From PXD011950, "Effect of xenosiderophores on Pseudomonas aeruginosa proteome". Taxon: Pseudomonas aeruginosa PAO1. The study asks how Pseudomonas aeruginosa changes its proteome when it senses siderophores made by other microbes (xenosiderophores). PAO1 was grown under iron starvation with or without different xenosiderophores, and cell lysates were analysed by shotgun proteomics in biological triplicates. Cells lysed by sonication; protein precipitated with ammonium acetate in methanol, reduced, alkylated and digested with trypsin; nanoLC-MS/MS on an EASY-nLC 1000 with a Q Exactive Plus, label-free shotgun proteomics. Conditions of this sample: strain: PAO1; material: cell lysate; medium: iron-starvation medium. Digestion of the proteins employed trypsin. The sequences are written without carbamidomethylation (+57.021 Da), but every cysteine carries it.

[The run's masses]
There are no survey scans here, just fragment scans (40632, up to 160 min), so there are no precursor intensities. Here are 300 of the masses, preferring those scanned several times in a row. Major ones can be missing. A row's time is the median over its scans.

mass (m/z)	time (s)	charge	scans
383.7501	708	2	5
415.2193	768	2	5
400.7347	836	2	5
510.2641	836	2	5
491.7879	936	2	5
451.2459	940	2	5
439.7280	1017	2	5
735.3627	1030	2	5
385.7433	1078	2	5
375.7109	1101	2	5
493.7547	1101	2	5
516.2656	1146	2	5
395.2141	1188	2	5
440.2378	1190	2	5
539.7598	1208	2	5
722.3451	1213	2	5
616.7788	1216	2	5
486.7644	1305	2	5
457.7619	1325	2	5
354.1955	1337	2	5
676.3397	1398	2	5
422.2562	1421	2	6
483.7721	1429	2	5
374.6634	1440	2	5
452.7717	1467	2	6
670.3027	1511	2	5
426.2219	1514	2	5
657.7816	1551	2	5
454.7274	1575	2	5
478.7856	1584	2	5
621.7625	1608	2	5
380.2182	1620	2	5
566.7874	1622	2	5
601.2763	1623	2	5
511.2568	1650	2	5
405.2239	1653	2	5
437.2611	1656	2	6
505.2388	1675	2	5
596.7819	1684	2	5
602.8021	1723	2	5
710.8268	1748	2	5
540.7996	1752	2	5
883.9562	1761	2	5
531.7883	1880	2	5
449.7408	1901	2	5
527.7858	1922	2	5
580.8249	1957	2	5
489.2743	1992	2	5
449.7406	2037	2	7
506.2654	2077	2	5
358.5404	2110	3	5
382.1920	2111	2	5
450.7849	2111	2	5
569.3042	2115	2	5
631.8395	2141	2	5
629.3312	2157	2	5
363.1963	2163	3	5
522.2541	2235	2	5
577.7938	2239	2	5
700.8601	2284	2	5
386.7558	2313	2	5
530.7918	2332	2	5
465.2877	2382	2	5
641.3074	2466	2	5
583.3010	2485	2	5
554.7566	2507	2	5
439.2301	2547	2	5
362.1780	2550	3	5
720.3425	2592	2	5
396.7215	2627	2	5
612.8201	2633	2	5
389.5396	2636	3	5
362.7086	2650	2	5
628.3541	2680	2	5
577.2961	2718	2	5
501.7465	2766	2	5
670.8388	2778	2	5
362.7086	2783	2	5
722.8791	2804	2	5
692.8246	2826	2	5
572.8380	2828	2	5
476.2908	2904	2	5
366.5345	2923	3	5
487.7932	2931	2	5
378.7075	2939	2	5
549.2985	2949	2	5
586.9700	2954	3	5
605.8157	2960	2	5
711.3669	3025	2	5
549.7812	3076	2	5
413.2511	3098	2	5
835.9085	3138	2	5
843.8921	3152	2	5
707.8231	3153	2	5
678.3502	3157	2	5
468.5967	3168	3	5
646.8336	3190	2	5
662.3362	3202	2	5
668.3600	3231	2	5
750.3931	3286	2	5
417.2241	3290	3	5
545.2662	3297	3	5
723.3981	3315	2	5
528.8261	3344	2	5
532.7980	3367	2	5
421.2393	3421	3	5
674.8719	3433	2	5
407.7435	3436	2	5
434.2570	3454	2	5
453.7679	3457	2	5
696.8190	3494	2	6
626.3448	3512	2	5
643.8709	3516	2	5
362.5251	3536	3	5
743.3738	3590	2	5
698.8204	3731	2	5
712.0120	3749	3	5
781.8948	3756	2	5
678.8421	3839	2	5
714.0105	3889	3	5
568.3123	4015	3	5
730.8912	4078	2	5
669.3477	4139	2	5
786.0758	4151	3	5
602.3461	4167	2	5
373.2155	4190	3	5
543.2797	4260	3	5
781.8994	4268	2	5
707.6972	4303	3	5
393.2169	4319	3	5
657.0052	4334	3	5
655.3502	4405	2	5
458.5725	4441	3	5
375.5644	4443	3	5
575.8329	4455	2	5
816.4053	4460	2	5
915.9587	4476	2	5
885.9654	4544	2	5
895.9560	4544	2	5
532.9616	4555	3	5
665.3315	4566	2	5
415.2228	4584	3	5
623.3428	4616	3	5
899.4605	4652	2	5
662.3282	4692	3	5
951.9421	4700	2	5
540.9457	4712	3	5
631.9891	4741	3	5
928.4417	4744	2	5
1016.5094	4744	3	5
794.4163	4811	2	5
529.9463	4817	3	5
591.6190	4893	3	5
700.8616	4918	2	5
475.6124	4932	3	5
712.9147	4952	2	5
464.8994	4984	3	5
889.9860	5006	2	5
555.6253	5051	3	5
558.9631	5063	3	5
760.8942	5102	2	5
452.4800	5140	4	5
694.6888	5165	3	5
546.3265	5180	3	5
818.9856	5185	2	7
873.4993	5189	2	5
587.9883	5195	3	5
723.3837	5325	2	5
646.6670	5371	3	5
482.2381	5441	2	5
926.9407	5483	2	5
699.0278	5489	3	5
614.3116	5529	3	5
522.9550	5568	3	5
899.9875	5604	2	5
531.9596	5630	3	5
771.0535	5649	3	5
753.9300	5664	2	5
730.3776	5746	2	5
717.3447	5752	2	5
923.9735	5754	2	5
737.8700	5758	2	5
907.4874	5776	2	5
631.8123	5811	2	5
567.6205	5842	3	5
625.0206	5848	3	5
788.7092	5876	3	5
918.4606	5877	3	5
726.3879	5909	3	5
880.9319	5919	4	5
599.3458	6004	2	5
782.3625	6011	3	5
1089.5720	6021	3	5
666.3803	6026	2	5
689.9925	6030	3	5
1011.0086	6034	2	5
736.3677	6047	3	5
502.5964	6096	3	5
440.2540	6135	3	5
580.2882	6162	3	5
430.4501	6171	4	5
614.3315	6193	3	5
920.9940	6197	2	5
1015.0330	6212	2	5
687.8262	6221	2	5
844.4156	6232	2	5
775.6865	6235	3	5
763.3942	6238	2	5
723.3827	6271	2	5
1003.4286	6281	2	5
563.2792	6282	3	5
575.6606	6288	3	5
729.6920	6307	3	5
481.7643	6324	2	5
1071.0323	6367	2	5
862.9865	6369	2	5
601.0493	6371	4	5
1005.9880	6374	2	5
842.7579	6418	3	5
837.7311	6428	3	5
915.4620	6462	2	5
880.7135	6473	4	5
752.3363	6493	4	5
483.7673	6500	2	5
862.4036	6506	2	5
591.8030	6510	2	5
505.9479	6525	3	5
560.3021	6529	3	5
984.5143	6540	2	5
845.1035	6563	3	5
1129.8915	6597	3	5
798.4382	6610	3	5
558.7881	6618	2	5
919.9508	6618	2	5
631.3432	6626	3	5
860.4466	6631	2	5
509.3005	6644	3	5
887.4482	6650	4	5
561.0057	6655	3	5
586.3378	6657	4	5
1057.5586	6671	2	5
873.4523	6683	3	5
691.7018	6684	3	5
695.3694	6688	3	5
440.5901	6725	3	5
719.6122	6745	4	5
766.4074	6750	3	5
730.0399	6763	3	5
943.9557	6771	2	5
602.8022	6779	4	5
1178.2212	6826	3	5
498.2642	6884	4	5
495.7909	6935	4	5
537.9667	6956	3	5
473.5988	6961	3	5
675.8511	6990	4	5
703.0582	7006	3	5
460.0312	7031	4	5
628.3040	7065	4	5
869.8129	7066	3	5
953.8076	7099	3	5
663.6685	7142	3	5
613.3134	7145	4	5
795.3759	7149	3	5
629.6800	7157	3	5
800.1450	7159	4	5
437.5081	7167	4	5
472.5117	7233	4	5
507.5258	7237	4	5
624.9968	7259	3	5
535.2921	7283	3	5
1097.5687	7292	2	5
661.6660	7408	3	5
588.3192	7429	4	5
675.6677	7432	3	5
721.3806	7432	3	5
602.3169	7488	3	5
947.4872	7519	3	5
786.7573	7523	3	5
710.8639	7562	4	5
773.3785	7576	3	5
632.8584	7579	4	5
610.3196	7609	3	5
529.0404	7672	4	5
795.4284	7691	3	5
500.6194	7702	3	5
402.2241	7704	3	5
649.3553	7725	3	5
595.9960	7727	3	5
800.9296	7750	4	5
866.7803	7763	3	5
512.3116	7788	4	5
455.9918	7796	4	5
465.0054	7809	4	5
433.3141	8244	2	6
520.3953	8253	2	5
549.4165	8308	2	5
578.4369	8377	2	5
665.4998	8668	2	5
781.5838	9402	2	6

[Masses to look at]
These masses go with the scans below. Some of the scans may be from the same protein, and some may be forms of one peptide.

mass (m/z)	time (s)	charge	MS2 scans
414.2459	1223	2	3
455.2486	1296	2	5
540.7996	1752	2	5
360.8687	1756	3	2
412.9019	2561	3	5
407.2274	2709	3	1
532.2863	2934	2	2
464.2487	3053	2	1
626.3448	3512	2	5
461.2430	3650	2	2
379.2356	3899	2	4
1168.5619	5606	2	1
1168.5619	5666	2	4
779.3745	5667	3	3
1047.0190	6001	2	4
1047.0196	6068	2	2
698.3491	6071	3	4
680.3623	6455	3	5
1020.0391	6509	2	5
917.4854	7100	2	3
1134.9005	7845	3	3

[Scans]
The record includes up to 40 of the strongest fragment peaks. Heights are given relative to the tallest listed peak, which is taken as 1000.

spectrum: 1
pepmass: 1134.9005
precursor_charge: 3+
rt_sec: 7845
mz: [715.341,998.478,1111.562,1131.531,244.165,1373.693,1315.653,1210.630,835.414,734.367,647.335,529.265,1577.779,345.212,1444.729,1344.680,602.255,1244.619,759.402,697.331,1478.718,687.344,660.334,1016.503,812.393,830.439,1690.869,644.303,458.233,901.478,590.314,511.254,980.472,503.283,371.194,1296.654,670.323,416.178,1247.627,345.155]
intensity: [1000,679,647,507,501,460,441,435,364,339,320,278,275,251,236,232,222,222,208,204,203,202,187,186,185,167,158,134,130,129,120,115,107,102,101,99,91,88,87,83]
Putative peptide: LAADSAWPPPPAAEVAADDLAYVIYTSGSTGTPK - confident
Annotated peaks:
244.165 y2
345.155 internal SAW
345.212 y3
371.194 b4
503.283 y5
511.254 b6-H2O
529.265 b6
590.314 y6
647.335 y7
687.344 y13^2
697.331 b7-H2O
715.341 b7
734.367 y8
812.393 b8
835.414 y9
980.472 y10-H2O
998.478 y10
1111.562 y11
1210.630 y12
1247.627 y25^2
1344.680 y27^2
1373.693 y13
1444.729 y14

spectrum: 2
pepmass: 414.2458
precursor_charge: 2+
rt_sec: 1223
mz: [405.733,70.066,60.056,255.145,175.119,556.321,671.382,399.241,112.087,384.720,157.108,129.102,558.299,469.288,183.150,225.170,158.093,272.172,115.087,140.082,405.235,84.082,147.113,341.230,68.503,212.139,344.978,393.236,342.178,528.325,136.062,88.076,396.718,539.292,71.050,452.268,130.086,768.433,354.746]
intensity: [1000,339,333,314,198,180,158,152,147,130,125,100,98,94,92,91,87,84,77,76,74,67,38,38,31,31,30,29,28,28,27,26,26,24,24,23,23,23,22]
Putative peptide: RLAQSPR - confident
Annotated peaks:
70.066 immonium P
112.087 immonium R-NH3
157.108 y1-H2O
158.093 y1-NH3
175.119 y1
255.145 y2-NH3
272.172 y2
341.230 b3
342.178 y3-NH3
405.733 precursor-NH3^2
469.288 b4
528.325 a5
539.292 b5-NH3
556.321 b5
558.299 y5
671.382 y6

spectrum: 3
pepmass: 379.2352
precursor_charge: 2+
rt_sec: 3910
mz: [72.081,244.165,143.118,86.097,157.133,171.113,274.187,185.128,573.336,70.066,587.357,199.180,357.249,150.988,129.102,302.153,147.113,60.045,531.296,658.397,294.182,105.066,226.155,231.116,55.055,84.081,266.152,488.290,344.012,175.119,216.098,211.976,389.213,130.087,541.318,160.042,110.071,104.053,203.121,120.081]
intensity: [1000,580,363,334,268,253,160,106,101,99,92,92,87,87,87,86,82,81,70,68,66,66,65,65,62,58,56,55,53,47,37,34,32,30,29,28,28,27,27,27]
Putative peptide: VAVMLPK - confident
Annotated peaks:
70.066 immonium P
72.081 immonium V
84.081 immonium K-NH3
86.097 immonium L/I
104.053 immonium M
129.102 y1-H2O
130.087 y1-NH3
143.118 a2
147.113 y1
171.113 b2
203.121 internal VM-CO
226.155 y2-H2O
231.116 internal VM
244.165 y2
294.182 y5^2
302.153 internal AVM
357.249 y3
488.290 y4
587.357 y5
658.397 y6

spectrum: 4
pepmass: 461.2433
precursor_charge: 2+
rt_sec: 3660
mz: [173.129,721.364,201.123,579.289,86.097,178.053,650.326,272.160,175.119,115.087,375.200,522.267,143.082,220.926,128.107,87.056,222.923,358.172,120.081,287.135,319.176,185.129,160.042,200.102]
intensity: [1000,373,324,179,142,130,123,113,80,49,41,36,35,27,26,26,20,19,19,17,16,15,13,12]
Putative peptide: SIAAGFAER - confident
Annotated peaks:
86.097 immonium L/I
115.087 internal AA-CO
120.081 immonium F
143.082 internal AA
173.129 a2
175.119 y1
185.129 internal IA
200.102 internal AAG
201.123 b2
272.160 b3
287.135 y2-NH3
358.172 y3-NH3
375.200 y3
522.267 y4
579.289 y5
650.326 y6
721.364 y7

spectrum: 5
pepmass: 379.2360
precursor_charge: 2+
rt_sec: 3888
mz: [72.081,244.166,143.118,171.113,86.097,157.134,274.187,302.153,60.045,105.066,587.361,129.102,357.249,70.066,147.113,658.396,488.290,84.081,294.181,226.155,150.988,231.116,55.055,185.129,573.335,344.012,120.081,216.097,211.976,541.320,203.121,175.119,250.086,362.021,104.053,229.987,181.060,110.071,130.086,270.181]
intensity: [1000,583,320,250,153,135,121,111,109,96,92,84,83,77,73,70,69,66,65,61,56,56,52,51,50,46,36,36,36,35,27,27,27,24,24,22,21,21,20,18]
Same precursor as scan 3 and at about the same time. Recurring here: that scan's b2, y1, y2, y3, y4, y5, y5^2 and y6.
Putative peptide: VAVMLPK - confident
Annotated peaks:
70.066 immonium P
72.081 immonium V
84.081 immonium K-NH3
86.097 immonium L/I
104.053 immonium M
129.102 y1-H2O
130.086 y1-NH3
143.118 a2
147.113 y1
171.113 b2
203.121 internal VM-CO
226.155 y2-H2O
231.116 internal VM
244.166 y2
270.181 b3
294.181 y5^2
302.153 internal AVM
357.249 y3
488.290 y4
587.361 y5
658.396 y6

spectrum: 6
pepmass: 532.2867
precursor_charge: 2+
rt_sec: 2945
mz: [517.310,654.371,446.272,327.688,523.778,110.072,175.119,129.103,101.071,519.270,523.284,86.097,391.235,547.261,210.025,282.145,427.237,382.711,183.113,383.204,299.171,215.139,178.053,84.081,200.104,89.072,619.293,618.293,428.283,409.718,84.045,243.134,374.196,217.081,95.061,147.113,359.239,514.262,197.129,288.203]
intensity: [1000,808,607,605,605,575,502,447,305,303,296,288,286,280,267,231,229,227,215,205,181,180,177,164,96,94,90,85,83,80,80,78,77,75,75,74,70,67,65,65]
Putative peptide: [Gln->pyro-Glu]-QVAQHASALR - confident
Annotated peaks:
84.045 a1
86.097 immonium L/I
101.071 immonium Q
110.072 immonium H
175.119 y1
183.113 a2
200.104 internal AQ
282.145 b3
288.203 y2
299.171 internal VAQ
327.688 y6^2
359.239 y3
382.711 y7-H2O^2
383.204 y7-NH3^2
427.237 y8^2
446.272 y4
517.310 y5
519.270 a5
523.284 precursor-H2O^2
523.778 precursor-NH3^2
547.261 b5
618.293 b6
654.371 y6

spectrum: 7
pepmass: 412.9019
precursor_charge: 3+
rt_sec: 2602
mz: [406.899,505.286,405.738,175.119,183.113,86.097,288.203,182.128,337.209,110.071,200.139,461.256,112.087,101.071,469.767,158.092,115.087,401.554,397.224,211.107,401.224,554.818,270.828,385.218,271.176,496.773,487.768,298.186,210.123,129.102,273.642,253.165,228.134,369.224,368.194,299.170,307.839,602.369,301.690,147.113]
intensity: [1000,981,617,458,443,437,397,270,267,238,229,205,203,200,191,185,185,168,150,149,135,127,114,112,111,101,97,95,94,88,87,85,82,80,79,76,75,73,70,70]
Putative peptide: QVAQHASALRR - confident
Annotated peaks:
86.097 immonium L/I
101.071 a1
110.071 immonium H
112.087 immonium R-NH3
158.092 y1-NH3
175.119 y1
200.139 a2
210.123 b2-H2O
211.107 b2-NH3
228.134 b2
271.176 a3
273.642 b5-H2O^2
299.170 b3
301.690 y5^2
337.209 y6^2
397.224 y7-NH3^2
405.738 y7^2
406.899 precursor-H2O^3
461.256 y8-NH3^2
469.767 y8^2
496.773 y9-NH3^2
505.286 y9^2
554.818 y10^2
602.369 y5

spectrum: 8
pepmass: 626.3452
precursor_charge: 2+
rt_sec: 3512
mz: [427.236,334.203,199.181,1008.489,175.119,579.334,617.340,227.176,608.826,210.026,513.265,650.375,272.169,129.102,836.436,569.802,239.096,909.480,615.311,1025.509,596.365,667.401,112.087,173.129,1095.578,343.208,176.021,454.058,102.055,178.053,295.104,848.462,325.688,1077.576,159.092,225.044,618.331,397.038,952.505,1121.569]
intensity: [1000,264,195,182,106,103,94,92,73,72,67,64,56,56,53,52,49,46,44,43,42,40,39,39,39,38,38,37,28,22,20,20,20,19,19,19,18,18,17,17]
Putative peptide: LLGDGEAPRAPR - confident
Annotated peaks:
102.055 immonium E
112.087 immonium R-NH3
175.119 y1
199.181 a2
227.176 b2
272.169 y2
325.688 y6-NH3^2
334.203 y6^2
343.208 y3
427.236 y8^2
513.265 y10^2
569.802 y11^2
579.334 y5-NH3
596.365 y5
617.340 precursor-H2O^2
650.375 y6-NH3
667.401 y6
836.436 y8-NH3
909.480 b9
1008.489 y10-NH3
1025.509 y10
1077.576 b11
1121.569 y11-NH3

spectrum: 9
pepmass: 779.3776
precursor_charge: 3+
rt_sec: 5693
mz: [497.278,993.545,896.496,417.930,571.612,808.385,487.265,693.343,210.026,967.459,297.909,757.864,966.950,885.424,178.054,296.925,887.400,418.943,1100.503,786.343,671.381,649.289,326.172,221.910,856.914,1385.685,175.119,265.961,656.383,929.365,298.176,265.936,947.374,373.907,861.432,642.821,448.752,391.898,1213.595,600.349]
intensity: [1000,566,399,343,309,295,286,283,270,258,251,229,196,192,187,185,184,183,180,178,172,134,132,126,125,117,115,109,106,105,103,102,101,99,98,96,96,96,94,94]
Putative peptide: AWTDGDATEPVEAPPQALPGSAR - probable
Annotated peaks:
175.119 y1
326.172 internal EPV
448.752 y9^2
487.265 y5
497.278 y10^2
600.349 y6
671.381 y7
896.496 y9
929.365 b9-H2O
947.374 b9
993.545 y10

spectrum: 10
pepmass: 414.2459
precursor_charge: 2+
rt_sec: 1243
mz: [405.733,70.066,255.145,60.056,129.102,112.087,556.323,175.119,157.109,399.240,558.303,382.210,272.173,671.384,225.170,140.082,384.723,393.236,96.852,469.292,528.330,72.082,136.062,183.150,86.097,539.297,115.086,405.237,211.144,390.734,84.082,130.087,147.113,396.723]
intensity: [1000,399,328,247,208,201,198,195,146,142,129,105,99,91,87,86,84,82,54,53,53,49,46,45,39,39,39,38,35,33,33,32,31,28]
The same precursor as scan 2 and at about the same time. Shared peaks include that scan's b4, b5, y1, y2, y5 and y6.
Putative peptide: RLAQSPR - confident
Annotated peaks:
70.066 immonium P
86.097 immonium L/I
112.087 immonium R-NH3
157.109 y1-H2O
175.119 y1
255.145 y2-NH3
272.173 y2
405.237 precursor-H2O^2
405.733 precursor-NH3^2
469.292 b4
528.330 a5
539.297 b5-NH3
556.323 b5
558.303 y5
671.384 y6

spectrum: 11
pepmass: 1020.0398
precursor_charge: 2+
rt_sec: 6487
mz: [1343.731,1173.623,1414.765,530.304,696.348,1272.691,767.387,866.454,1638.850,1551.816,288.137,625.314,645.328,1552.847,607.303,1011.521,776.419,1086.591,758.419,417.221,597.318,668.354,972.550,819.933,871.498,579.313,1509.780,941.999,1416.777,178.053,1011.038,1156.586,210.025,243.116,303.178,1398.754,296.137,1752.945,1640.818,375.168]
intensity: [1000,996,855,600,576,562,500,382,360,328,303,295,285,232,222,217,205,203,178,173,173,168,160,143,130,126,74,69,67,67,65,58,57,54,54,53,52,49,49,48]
Putative peptide: GVMLSHAAVSNTLLDINQR - confident
Annotated peaks:
288.137 b3
296.137 internal SHA
303.178 y2
417.221 y3
530.304 y4
597.318 a6
607.303 b6-H2O
625.314 b6
645.328 y5
668.354 a7
696.348 b7
758.419 y6
767.387 b8
776.419 y14^2
819.933 y15^2
866.454 b9
871.498 y7
941.999 y17^2
972.550 y8
1011.038 precursor-H2O^2
1011.521 precursor-NH3^2
1086.591 y9
1156.586 y10-NH3
1173.623 y10
1272.691 y11
1343.731 y12
1414.765 y13
1509.780 b15
1551.816 y14
1638.850 y15

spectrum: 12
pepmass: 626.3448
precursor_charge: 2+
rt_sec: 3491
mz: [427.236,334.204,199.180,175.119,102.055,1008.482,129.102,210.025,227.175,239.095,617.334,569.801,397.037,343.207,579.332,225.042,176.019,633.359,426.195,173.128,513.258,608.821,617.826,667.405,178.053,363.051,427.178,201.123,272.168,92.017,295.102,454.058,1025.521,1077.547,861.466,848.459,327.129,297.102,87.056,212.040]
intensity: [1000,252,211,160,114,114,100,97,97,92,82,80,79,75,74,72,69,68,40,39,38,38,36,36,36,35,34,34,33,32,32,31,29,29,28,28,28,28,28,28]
Same precursor as scan 8 and at about the same time. Shared peaks include scan 8's y2, y3, y6, y6^2, y8^2, y10, y10^2 and y11^2.
Putative peptide: LLGDGEAPRAPR - confident
Annotated peaks:
102.055 immonium E
175.119 y1
199.180 a2
227.175 b2
272.168 y2
334.204 y6^2
343.207 y3
427.236 y8^2
513.258 y10^2
569.801 y11^2
579.332 y5-NH3
617.334 precursor-H2O^2
617.826 precursor-NH3^2
667.405 y6
1008.482 y10-NH3
1025.521 y10

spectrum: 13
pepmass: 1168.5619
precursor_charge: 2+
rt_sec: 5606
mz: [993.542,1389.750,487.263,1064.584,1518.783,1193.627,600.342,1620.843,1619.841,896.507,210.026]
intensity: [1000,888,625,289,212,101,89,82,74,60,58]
Same neutral mass as scan 9, in a different charge state. Shared peaks include scan 9's y5, y6 and y10.
Putative peptide: AWTDGDATEPVEAPPQALPGSAR - probable
Annotated peaks:
487.263 y5
600.342 y6
993.542 y10
1064.584 y11
1193.627 y12
1389.750 y14
1518.783 y15
1619.841 y16
1620.843 y16 M+1

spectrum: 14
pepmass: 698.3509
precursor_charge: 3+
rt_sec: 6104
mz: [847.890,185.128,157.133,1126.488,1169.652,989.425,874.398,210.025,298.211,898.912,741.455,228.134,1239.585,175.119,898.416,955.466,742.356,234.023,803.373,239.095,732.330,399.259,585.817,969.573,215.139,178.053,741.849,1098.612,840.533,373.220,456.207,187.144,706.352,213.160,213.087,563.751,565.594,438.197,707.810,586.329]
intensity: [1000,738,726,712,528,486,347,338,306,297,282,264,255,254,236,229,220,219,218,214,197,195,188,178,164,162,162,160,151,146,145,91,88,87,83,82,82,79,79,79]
Putative peptide: ALLTPDATAIHDAAGSYSYR - confident
Annotated peaks:
157.133 a2
175.119 y1
185.128 b2
187.144 internal LT-CO
213.087 internal PD
215.139 internal LT
298.211 b3
399.259 b4
456.207 internal PDATA
563.751 y10^2
732.330 y6
741.849 y14^2
742.356 y14^2 M+1
803.373 y7
847.890 y16^2
874.398 y8
898.416 y17^2
898.912 y17^2 M+1
989.425 y9
1126.488 y10
1239.585 y11

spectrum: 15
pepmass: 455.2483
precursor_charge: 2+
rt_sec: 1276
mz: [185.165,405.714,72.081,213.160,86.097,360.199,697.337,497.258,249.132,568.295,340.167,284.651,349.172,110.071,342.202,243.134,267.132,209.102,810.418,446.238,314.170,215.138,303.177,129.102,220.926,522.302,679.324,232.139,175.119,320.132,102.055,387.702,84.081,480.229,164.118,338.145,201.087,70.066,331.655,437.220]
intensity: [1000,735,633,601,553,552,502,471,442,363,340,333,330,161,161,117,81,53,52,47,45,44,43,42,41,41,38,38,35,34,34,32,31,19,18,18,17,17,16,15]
Putative peptide: VLEAHGAGR - confident
Annotated peaks:
72.081 immonium V
86.097 immonium L/I
102.055 immonium E
110.071 immonium H
175.119 y1
185.165 a2
201.087 internal EA
209.102 internal AH
213.160 b2
215.138 internal LE-CO
232.139 y2
243.134 internal LE
249.132 y5^2
284.651 y6^2
303.177 y3
314.170 internal LEA
338.145 internal EAH
340.167 y7-H2O^2
342.202 b3
349.172 y7^2
360.199 y4
405.714 y8^2
446.238 precursor-H2O^2
480.229 y5-NH3
497.258 y5
568.295 y6
679.324 y7-H2O
697.337 y7
810.418 y8

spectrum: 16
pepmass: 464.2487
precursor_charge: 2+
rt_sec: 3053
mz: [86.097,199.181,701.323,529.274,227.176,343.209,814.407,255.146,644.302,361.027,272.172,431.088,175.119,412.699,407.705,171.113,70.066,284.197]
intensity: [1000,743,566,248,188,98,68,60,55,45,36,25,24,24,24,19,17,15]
Compared with scan 12, the neutral mass is about 324.19 Da lighter. Recurring here: scan 12's b2, y1, y2 and y3. Shifted by that mass, divided by the ion's charge: that scan's y10 to 701.323 (y7 here), y11^2 to 407.705 (y8^2 here).
Putative peptide: LLGDGEAPR - confident
Annotated peaks:
70.066 immonium P
86.097 immonium L/I
171.113 internal LG
175.119 y1
199.181 a2
227.176 b2
255.146 y2-NH3
272.172 y2
284.197 b3
343.209 y3
407.705 y8^2
529.274 y5
644.302 y6
701.323 y7
814.407 y8

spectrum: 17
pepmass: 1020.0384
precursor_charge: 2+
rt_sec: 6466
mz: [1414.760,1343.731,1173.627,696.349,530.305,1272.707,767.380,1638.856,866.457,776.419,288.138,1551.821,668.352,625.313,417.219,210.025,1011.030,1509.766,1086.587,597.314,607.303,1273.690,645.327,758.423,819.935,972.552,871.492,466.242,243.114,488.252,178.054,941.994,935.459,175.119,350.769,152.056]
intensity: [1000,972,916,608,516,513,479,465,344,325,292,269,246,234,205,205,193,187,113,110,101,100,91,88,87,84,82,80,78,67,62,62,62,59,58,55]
Same precursor as scan 11 and at about the same time. Recurring here: that scan's y11, y12, y13, y14, y14^2, y15, y15^2 and y17^2.
Putative peptide: GVMLSHAAVSNTLLDINQR - confident
Annotated peaks:
175.119 y1
288.138 b3
417.219 y3
488.252 b5
530.305 y4
597.314 a6
607.303 b6-H2O
625.313 b6
645.327 y5
668.352 a7
696.349 b7
758.423 y6
767.380 b8
776.419 y14^2
819.935 y15^2
866.457 b9
871.492 y7
935.459 b10-H2O
941.994 y17^2
972.552 y8
1011.030 precursor-H2O^2
1086.587 y9
1173.627 y10
1272.707 y11
1343.731 y12
1414.760 y13
1509.766 b15
1551.821 y14
1638.856 y15

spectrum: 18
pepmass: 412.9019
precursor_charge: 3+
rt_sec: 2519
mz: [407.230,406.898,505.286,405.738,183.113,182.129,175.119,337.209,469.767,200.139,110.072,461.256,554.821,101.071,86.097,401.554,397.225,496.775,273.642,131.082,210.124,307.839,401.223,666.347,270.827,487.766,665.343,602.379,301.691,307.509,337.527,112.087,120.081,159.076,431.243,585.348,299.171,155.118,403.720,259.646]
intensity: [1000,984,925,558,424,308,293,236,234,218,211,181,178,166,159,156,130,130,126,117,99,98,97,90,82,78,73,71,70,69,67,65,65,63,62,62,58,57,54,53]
Same precursor as scan 7. Recurring here: scan 7's y1, y5, y5^2, y6^2, y7^2, y8^2, y9^2 and y10^2.
Putative peptide: QVAQHASALRR - confident
Annotated peaks:
86.097 immonium L/I
101.071 a1
110.072 immonium H
112.087 immonium R-NH3
131.082 internal AS-CO
159.076 internal AS
175.119 y1
200.139 a2
210.124 b2-H2O
273.642 b5-H2O^2
299.171 b3
301.691 y5^2
337.209 y6^2
397.225 y7-NH3^2
405.738 y7^2
406.898 precursor-H2O^3
407.230 precursor-NH3^3
461.256 y8-NH3^2
469.767 y8^2
496.775 y9-NH3^2
505.286 y9^2
554.821 y10^2
585.348 y5-NH3
602.379 y5

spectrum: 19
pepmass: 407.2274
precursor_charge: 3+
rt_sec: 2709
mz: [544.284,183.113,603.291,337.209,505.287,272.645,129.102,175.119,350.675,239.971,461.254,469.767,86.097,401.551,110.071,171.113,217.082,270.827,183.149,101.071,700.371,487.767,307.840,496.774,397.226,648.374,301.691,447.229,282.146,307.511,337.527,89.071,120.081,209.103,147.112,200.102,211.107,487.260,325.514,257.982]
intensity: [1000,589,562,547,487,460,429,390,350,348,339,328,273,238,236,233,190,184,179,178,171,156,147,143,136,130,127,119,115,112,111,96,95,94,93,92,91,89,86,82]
Against scan 7, this peptide measures about 17.02 Da lighter. Shared peaks include that scan's y1, y5^2, y6^2, y8^2 and y9^2. Moved by the same mass: scan 7's b2 to 211.107, b3 to 282.146.
Putative peptide: [Gln->pyro-Glu]-QVAQHASALRR - confident
Annotated peaks:
86.097 immonium L/I
101.071 immonium Q
110.071 immonium H
171.113 internal VA
175.119 y1
183.113 a2
200.102 internal AQ
209.103 internal HA
211.107 b2
282.146 b3
301.691 y5^2
337.209 y6^2
397.226 y7-NH3^2
401.551 precursor-NH3^3
461.254 y8-NH3^2
469.767 y8^2
496.774 y9-NH3^2
505.287 y9^2

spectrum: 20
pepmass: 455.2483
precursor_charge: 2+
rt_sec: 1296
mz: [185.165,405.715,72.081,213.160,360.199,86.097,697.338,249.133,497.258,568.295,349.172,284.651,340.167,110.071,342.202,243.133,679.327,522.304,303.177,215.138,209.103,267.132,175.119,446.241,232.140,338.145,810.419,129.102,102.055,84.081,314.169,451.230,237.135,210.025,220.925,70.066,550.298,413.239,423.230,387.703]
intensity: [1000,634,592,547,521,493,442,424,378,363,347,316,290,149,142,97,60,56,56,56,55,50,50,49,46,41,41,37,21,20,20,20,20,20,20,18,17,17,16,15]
Same precursor as scan 15 and at about the same time. Recurring here: scan 15's y5, y5^2, y6, y6^2, y7, y7^2, y8 and y8^2.
Putative peptide: VLEAHGAGR - confident
Annotated peaks:
72.081 immonium V
86.097 immonium L/I
102.055 immonium E
110.071 immonium H
175.119 y1
185.165 a2
209.103 internal AH
213.160 b2
215.138 internal LE-CO
232.140 y2
243.133 internal LE
249.133 y5^2
284.651 y6^2
303.177 y3
314.169 internal LEA
338.145 internal EAH
340.167 y7-H2O^2
342.202 b3
349.172 y7^2
360.199 y4
405.715 y8^2
413.239 b4
446.241 precursor-H2O^2
451.230 internal LEAH
497.258 y5
522.304 a5
550.298 b5
568.295 y6
679.327 y7-H2O
697.338 y7
810.419 y8

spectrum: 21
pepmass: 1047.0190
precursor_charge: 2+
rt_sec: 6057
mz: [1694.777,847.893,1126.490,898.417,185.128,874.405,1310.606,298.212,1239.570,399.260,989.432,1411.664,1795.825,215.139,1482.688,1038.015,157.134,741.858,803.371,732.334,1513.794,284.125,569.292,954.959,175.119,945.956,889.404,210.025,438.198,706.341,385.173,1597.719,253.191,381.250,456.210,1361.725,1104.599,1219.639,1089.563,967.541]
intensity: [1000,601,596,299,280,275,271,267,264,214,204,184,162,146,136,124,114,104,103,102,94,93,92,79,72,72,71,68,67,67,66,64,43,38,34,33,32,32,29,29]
Same neutral mass as scan 14, at another charge. The peaks in common include scan 14's y7, y8, y9, y10, y11, y14^2, y16^2 and y17^2.
Putative peptide: ALLTPDATAIHDAAGSYSYR - confident
Annotated peaks:
157.134 a2
175.119 y1
185.128 b2
215.139 internal LT
284.125 internal PDA
298.212 b3
381.250 b4-H2O
385.173 internal TPDA
399.260 b4
456.210 internal PDATA
569.292 internal PDATAI
706.341 y13^2
732.334 y6
741.858 y14^2
803.371 y7
847.893 y16^2
874.405 y8
889.404 y17-H2O^2
898.417 y17^2
945.956 y18-H2O^2
954.959 y18^2
967.541 b10
989.432 y9
1038.015 precursor-H2O^2
1104.599 b11
1126.490 y10
1219.639 b12
1239.570 y11
1310.606 y12
1361.725 b14
1411.664 y13
1482.688 y14
1597.719 y15
1694.777 y16
1795.825 y17

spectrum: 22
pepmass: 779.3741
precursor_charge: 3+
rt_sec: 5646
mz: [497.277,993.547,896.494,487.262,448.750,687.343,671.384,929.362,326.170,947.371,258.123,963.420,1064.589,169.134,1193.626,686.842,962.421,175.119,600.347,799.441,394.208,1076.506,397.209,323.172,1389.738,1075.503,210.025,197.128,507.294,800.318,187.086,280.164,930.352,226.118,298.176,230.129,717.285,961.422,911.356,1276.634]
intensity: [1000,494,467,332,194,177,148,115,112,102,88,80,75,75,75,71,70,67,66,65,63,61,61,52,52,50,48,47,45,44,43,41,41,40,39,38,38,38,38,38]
Same neutral mass as scan 13, at another charge. Shared peaks include scan 13's y5, y6, y10, y11, y12 and y14.
Putative peptide: AWTDGDATEPVEAPPQALPGSAR - confident
Annotated peaks:
169.134 internal PV-CO
175.119 y1
197.128 internal PV
226.118 internal PQ
230.129 a2
258.123 b2
323.172 internal PPQ
326.170 internal EPV
394.208 internal APPQ
397.209 internal PVEA
448.750 y9^2
487.262 y5
497.277 y10^2
507.294 internal PPQAL
600.347 y6
671.384 y7
717.285 b7
799.441 y8
800.318 b8-H2O
896.494 y9
929.362 b9-H2O
947.371 b9
993.547 y10
1064.589 y11
1193.626 y12
1389.738 y14

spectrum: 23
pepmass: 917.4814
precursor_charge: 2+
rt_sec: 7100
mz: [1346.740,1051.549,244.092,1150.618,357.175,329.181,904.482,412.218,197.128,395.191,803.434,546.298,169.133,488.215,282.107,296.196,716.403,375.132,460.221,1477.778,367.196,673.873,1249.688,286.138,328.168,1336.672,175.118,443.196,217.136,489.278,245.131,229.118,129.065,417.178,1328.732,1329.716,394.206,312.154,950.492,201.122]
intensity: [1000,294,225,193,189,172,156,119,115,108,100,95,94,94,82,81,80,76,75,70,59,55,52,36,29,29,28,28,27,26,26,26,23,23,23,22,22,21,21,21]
Putative peptide: GADLMPVVFTSGIGSVQR - confident
Annotated peaks:
129.065 b2
169.133 internal PV-CO
175.118 y1
197.128 internal PV
201.122 internal DL-CO
217.136 internal LM-CO
229.118 internal DL
244.092 b3
245.131 internal LM
296.196 internal PVV
328.168 internal MPV
329.181 a4
357.175 b4
460.221 a5
488.215 b5
489.278 y4
546.298 y5
673.873 y13^2
716.403 y7
803.434 y8
904.482 y9
1051.549 y10
1150.618 y11
1249.688 y12
1328.732 y13-H2O
1329.716 y13-NH3
1346.740 y13
1477.778 y14

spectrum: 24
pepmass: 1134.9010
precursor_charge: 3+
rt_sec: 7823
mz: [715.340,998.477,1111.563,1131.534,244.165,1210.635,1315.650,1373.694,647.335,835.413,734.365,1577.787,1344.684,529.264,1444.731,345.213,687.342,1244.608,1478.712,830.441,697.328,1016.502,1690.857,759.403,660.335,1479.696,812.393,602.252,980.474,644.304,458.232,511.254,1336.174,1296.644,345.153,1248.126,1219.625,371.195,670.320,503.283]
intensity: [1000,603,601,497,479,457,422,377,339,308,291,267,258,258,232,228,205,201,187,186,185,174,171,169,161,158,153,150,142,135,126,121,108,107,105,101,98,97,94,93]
The same precursor as scan 1 and at about the same time. Recurring here: that scan's y8, y9, y10, y11, y12, y13, y14 and y27^2.
Putative peptide: LAADSAWPPPPAAEVAADDLAYVIYTSGSTGTPK - probable
Annotated peaks:
244.165 y2
345.153 internal SAW
345.213 y3
371.195 b4
503.283 y5
511.254 b6-H2O
529.264 b6
647.335 y7
687.342 a7
697.328 b7-H2O
715.340 b7
734.365 y8
812.393 b8
835.413 y9
980.474 y10-H2O
998.477 y10
1111.563 y11
1210.635 y12
1344.684 y27^2
1373.694 y13
1444.731 y14

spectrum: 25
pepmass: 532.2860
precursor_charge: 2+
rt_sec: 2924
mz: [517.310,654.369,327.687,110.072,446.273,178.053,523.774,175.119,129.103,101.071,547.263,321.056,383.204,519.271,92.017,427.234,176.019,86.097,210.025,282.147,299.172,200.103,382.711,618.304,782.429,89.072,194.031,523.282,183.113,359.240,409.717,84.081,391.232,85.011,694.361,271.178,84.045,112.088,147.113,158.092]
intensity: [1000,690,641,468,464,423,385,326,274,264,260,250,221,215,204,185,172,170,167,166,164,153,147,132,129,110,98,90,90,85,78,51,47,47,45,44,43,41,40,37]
The same precursor as scan 6 and at about the same time. The peaks in common include that scan's b6, y1, y3, y4, y5, y6, y6^2 and y8^2.
Putative peptide: [Gln->pyro-Glu]-QVAQHASALR - confident
Annotated peaks:
84.045 a1
86.097 immonium L/I
101.071 immonium Q
110.072 immonium H
112.088 immonium R-NH3
158.092 y1-NH3
175.119 y1
183.113 a2
200.103 internal AQ
271.178 y2-NH3
282.147 b3
299.172 internal VAQ
327.687 y6^2
359.240 y3
382.711 y7-H2O^2
383.204 y7-NH3^2
427.234 y8^2
446.273 y4
517.310 y5
519.271 a5
523.282 precursor-H2O^2
523.774 precursor-NH3^2
547.263 b5
618.304 b6
654.369 y6
782.429 y7

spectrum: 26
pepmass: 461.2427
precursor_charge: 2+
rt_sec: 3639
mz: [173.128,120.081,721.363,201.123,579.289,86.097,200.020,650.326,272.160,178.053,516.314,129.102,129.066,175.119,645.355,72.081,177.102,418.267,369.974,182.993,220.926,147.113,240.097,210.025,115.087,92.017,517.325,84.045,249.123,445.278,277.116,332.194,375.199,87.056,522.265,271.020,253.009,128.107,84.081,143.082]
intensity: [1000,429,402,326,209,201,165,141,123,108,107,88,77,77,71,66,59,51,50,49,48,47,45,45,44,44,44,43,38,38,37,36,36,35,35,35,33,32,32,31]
Same precursor as scan 4 and at about the same time. Recurring here: scan 4's b2, b3, y1, y3, y4, y5, y6 and y7.
Putative peptide: SIAAGFAER - confident
Annotated peaks:
84.045 immonium E-H2O
86.097 immonium L/I
115.087 internal AA-CO
120.081 immonium F
129.066 internal AG
143.082 internal AA
173.128 a2
175.119 y1
201.123 b2
272.160 b3
375.199 y3
522.265 y4
579.289 y5
650.326 y6
721.363 y7

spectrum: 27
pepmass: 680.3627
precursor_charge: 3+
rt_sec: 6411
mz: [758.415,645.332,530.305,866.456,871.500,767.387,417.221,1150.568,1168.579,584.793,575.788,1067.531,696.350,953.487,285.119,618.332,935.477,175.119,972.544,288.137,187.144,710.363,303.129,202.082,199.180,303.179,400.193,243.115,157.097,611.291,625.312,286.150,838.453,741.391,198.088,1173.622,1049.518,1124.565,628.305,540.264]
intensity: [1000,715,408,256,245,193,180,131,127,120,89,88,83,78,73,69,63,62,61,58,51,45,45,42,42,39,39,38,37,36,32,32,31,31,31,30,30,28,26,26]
The same neutral mass as scan 11, in a different charge state. Shared peaks include that scan's y2, y3, y4, y5, y6, y7, y8 and y10.
Putative peptide: GVMLSHAAVSNTLLDINQR - confident
Annotated peaks:
157.097 b2
175.119 y1
202.082 internal SN
285.119 internal SNT-H2O
286.150 y2-NH3
288.137 b3
303.129 internal SNT
303.179 y2
400.193 y3-NH3
417.221 y3
530.305 y4
575.788 b12-H2O^2
584.793 b12^2
625.312 b6
628.305 y5-NH3
645.332 y5
696.350 b7
741.391 y6-NH3
758.415 y6
767.387 b8
866.456 b9
871.500 y7
935.477 b10-H2O
953.487 b10
972.544 y8
1049.518 b11-H2O
1067.531 b11
1150.568 b12-H2O
1168.579 b12
1173.622 y10

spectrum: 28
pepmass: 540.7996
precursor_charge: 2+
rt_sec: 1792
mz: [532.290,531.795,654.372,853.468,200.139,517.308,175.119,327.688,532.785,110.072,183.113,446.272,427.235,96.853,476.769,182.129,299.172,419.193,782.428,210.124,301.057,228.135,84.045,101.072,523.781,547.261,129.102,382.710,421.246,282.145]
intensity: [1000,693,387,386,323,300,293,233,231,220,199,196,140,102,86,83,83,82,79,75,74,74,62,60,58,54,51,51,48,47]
Relative to scan 6, the neutral mass is about 17.03 Da heavier. Shared peaks include that scan's y1, y4, y5, y6 and y6^2. Shifted by that mass: that scan's b3 to 299.172.
Putative peptide: QVAQHASALR - confident
Annotated peaks:
84.045 immonium Q-NH3
101.072 a1
110.072 immonium H
175.119 y1
200.139 a2
210.124 b2-H2O
228.135 b2
282.145 b3-NH3
299.172 b3
327.688 y6^2
382.710 y7-H2O^2
427.235 b4
446.272 y4
476.769 y9^2
517.308 y5
531.795 precursor-H2O^2
532.290 precursor-NH3^2
547.261 b5-NH3
654.372 y6
782.428 y7
853.468 y8

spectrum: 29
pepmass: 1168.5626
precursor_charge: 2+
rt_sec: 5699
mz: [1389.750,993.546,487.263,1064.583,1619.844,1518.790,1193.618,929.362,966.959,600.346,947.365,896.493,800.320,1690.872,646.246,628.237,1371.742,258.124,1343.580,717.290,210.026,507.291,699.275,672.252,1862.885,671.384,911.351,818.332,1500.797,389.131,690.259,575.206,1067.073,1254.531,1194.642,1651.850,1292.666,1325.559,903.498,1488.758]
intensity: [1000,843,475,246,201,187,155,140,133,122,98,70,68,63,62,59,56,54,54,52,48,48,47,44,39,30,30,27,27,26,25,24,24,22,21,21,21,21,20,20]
Same neutral mass as scan 9, at another charge and at about the same time. Shared peaks include that scan's b9, y5, y6, y7, y9 and y10.
Putative peptide: AWTDGDATEPVEAPPQALPGSAR - confident
Annotated peaks:
258.124 b2
389.131 internal TDGD
487.263 y5
507.291 internal PPQAL
600.346 y6
628.237 b6-H2O
646.246 b6
671.384 y7
699.275 b7-H2O
717.290 b7
800.320 b8-H2O
818.332 b8
896.493 y9
929.362 b9-H2O
947.365 b9
993.546 y10
1064.583 y11
1193.618 y12
1254.531 b12-H2O
1325.559 b13-H2O
1343.580 b13
1371.742 y14-H2O
1389.750 y14
1518.790 y15
1619.844 y16
1690.872 y17

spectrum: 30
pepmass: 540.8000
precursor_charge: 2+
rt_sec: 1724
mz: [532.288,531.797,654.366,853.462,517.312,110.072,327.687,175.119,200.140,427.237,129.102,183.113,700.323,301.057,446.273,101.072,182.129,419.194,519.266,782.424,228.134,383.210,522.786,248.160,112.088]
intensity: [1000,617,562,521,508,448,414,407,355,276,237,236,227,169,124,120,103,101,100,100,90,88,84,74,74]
Same precursor as scan 28. Shared peaks include scan 28's b2, y1, y4, y5, y6, y6^2, y7 and y8.
Putative peptide: QVAQHASALR - confident
Annotated peaks:
101.072 a1
110.072 immonium H
112.088 immonium R-NH3
175.119 y1
200.140 a2
228.134 b2
327.687 y6^2
446.273 y4
517.312 y5
531.797 precursor-H2O^2
532.288 precursor-NH3^2
654.366 y6
782.424 y7
853.462 y8

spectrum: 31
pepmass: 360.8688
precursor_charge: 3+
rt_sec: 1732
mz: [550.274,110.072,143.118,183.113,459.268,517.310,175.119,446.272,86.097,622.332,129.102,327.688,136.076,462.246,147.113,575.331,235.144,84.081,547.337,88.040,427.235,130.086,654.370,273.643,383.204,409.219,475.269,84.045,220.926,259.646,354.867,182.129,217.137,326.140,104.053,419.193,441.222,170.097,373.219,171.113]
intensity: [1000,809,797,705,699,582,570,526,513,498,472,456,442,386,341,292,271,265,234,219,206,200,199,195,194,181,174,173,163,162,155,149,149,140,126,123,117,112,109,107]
Same neutral mass as scan 28, in a different charge state. Shared peaks include scan 28's b4, y1, y4, y5, y6 and y6^2.
Putative peptide: QVAQHASALR - probable
Annotated peaks:
84.045 immonium Q-NH3
86.097 immonium L/I
110.072 immonium H
175.119 y1
273.643 b5-H2O^2
327.688 y6^2
354.867 precursor-H2O^3
383.204 y7-NH3^2
409.219 b4-H2O
427.235 b4
446.272 y4
517.310 y5
654.370 y6

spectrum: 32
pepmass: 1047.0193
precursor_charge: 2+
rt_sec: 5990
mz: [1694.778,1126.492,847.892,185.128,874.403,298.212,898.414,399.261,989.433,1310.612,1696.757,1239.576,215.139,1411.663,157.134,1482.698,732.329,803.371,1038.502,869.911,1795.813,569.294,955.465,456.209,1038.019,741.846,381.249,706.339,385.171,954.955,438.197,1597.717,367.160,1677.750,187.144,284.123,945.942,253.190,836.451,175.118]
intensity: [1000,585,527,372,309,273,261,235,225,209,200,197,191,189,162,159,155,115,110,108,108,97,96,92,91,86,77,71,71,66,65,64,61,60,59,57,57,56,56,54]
The same precursor as scan 21. The peaks in common include that scan's y14, y14^2, y15, y16, y16^2, y17, y17^2 and y18^2.
Putative peptide: ALLTPDATAIHDAAGSYSYR - confident
Annotated peaks:
157.134 a2
175.118 y1
185.128 b2
187.144 internal LT-CO
215.139 internal LT
284.123 internal PDA
298.212 b3
381.249 b4-H2O
385.171 internal TPDA
399.261 b4
456.209 internal PDATA
569.294 internal PDATAI
706.339 y13^2
732.329 y6
741.846 y14^2
803.371 y7
836.451 b9-H2O
847.892 y16^2
874.403 y8
898.414 y17^2
954.955 y18^2
989.433 y9
1038.019 precursor-H2O^2
1038.502 precursor-NH3^2
1126.492 y10
1239.576 y11
1310.612 y12
1411.663 y13
1482.698 y14
1597.717 y15
1677.750 y16-NH3
1694.778 y16
1795.813 y17

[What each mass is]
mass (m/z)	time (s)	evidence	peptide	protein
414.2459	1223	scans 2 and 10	RLAQSPR	pchF
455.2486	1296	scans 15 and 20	VLEAHGAGR	pchF
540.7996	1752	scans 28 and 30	QVAQHASALR	pchF
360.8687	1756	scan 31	QVAQHASALR	pchF
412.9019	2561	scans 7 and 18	QVAQHASALRR	pchF
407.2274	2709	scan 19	[Gln->pyro-Glu]-QVAQHASALRR	pchF
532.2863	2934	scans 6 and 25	[Gln->pyro-Glu]-QVAQHASALR	pchF
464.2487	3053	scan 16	LLGDGEAPR	pchF
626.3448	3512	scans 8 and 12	LLGDGEAPRAPR	pchF
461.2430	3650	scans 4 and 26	SIAAGFAER	pchF
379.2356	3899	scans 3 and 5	VAVMLPK	pchF
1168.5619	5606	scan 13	AWTDGDATEPVEAPPQALPGSAR	pchF
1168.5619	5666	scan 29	AWTDGDATEPVEAPPQALPGSAR	pchF
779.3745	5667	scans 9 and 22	AWTDGDATEPVEAPPQALPGSAR	pchF
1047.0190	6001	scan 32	ALLTPDATAIHDAAGSYSYR	pchF
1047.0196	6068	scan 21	ALLTPDATAIHDAAGSYSYR	pchF
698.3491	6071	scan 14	ALLTPDATAIHDAAGSYSYR	pchF
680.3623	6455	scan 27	GVMLSHAAVSNTLLDINQR	pchF
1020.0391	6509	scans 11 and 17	GVMLSHAAVSNTLLDINQR	pchF
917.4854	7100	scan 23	GADLMPVVFTSGIGSVQR	pchF
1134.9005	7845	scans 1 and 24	LAADSAWPPPPAAEVAADDLAYVIYTSGSTGTPK	pchF

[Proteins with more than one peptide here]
- Scans 1, 2, 3, 4, 5, 6, 7, 8, 9, 10, 11, 12, 13, 14, 15, 16, 17, 18, 19, 20, 21, 22, 23, 24, 25, 26, 27, 28, 29, 30, 31 and 32: 13 peptides of Pyochelin synthetase PchF (pchF, Q9HWG4). These scans cover residues 405-434, 485-563, 567-573 and 635-687 of its 1809 residues.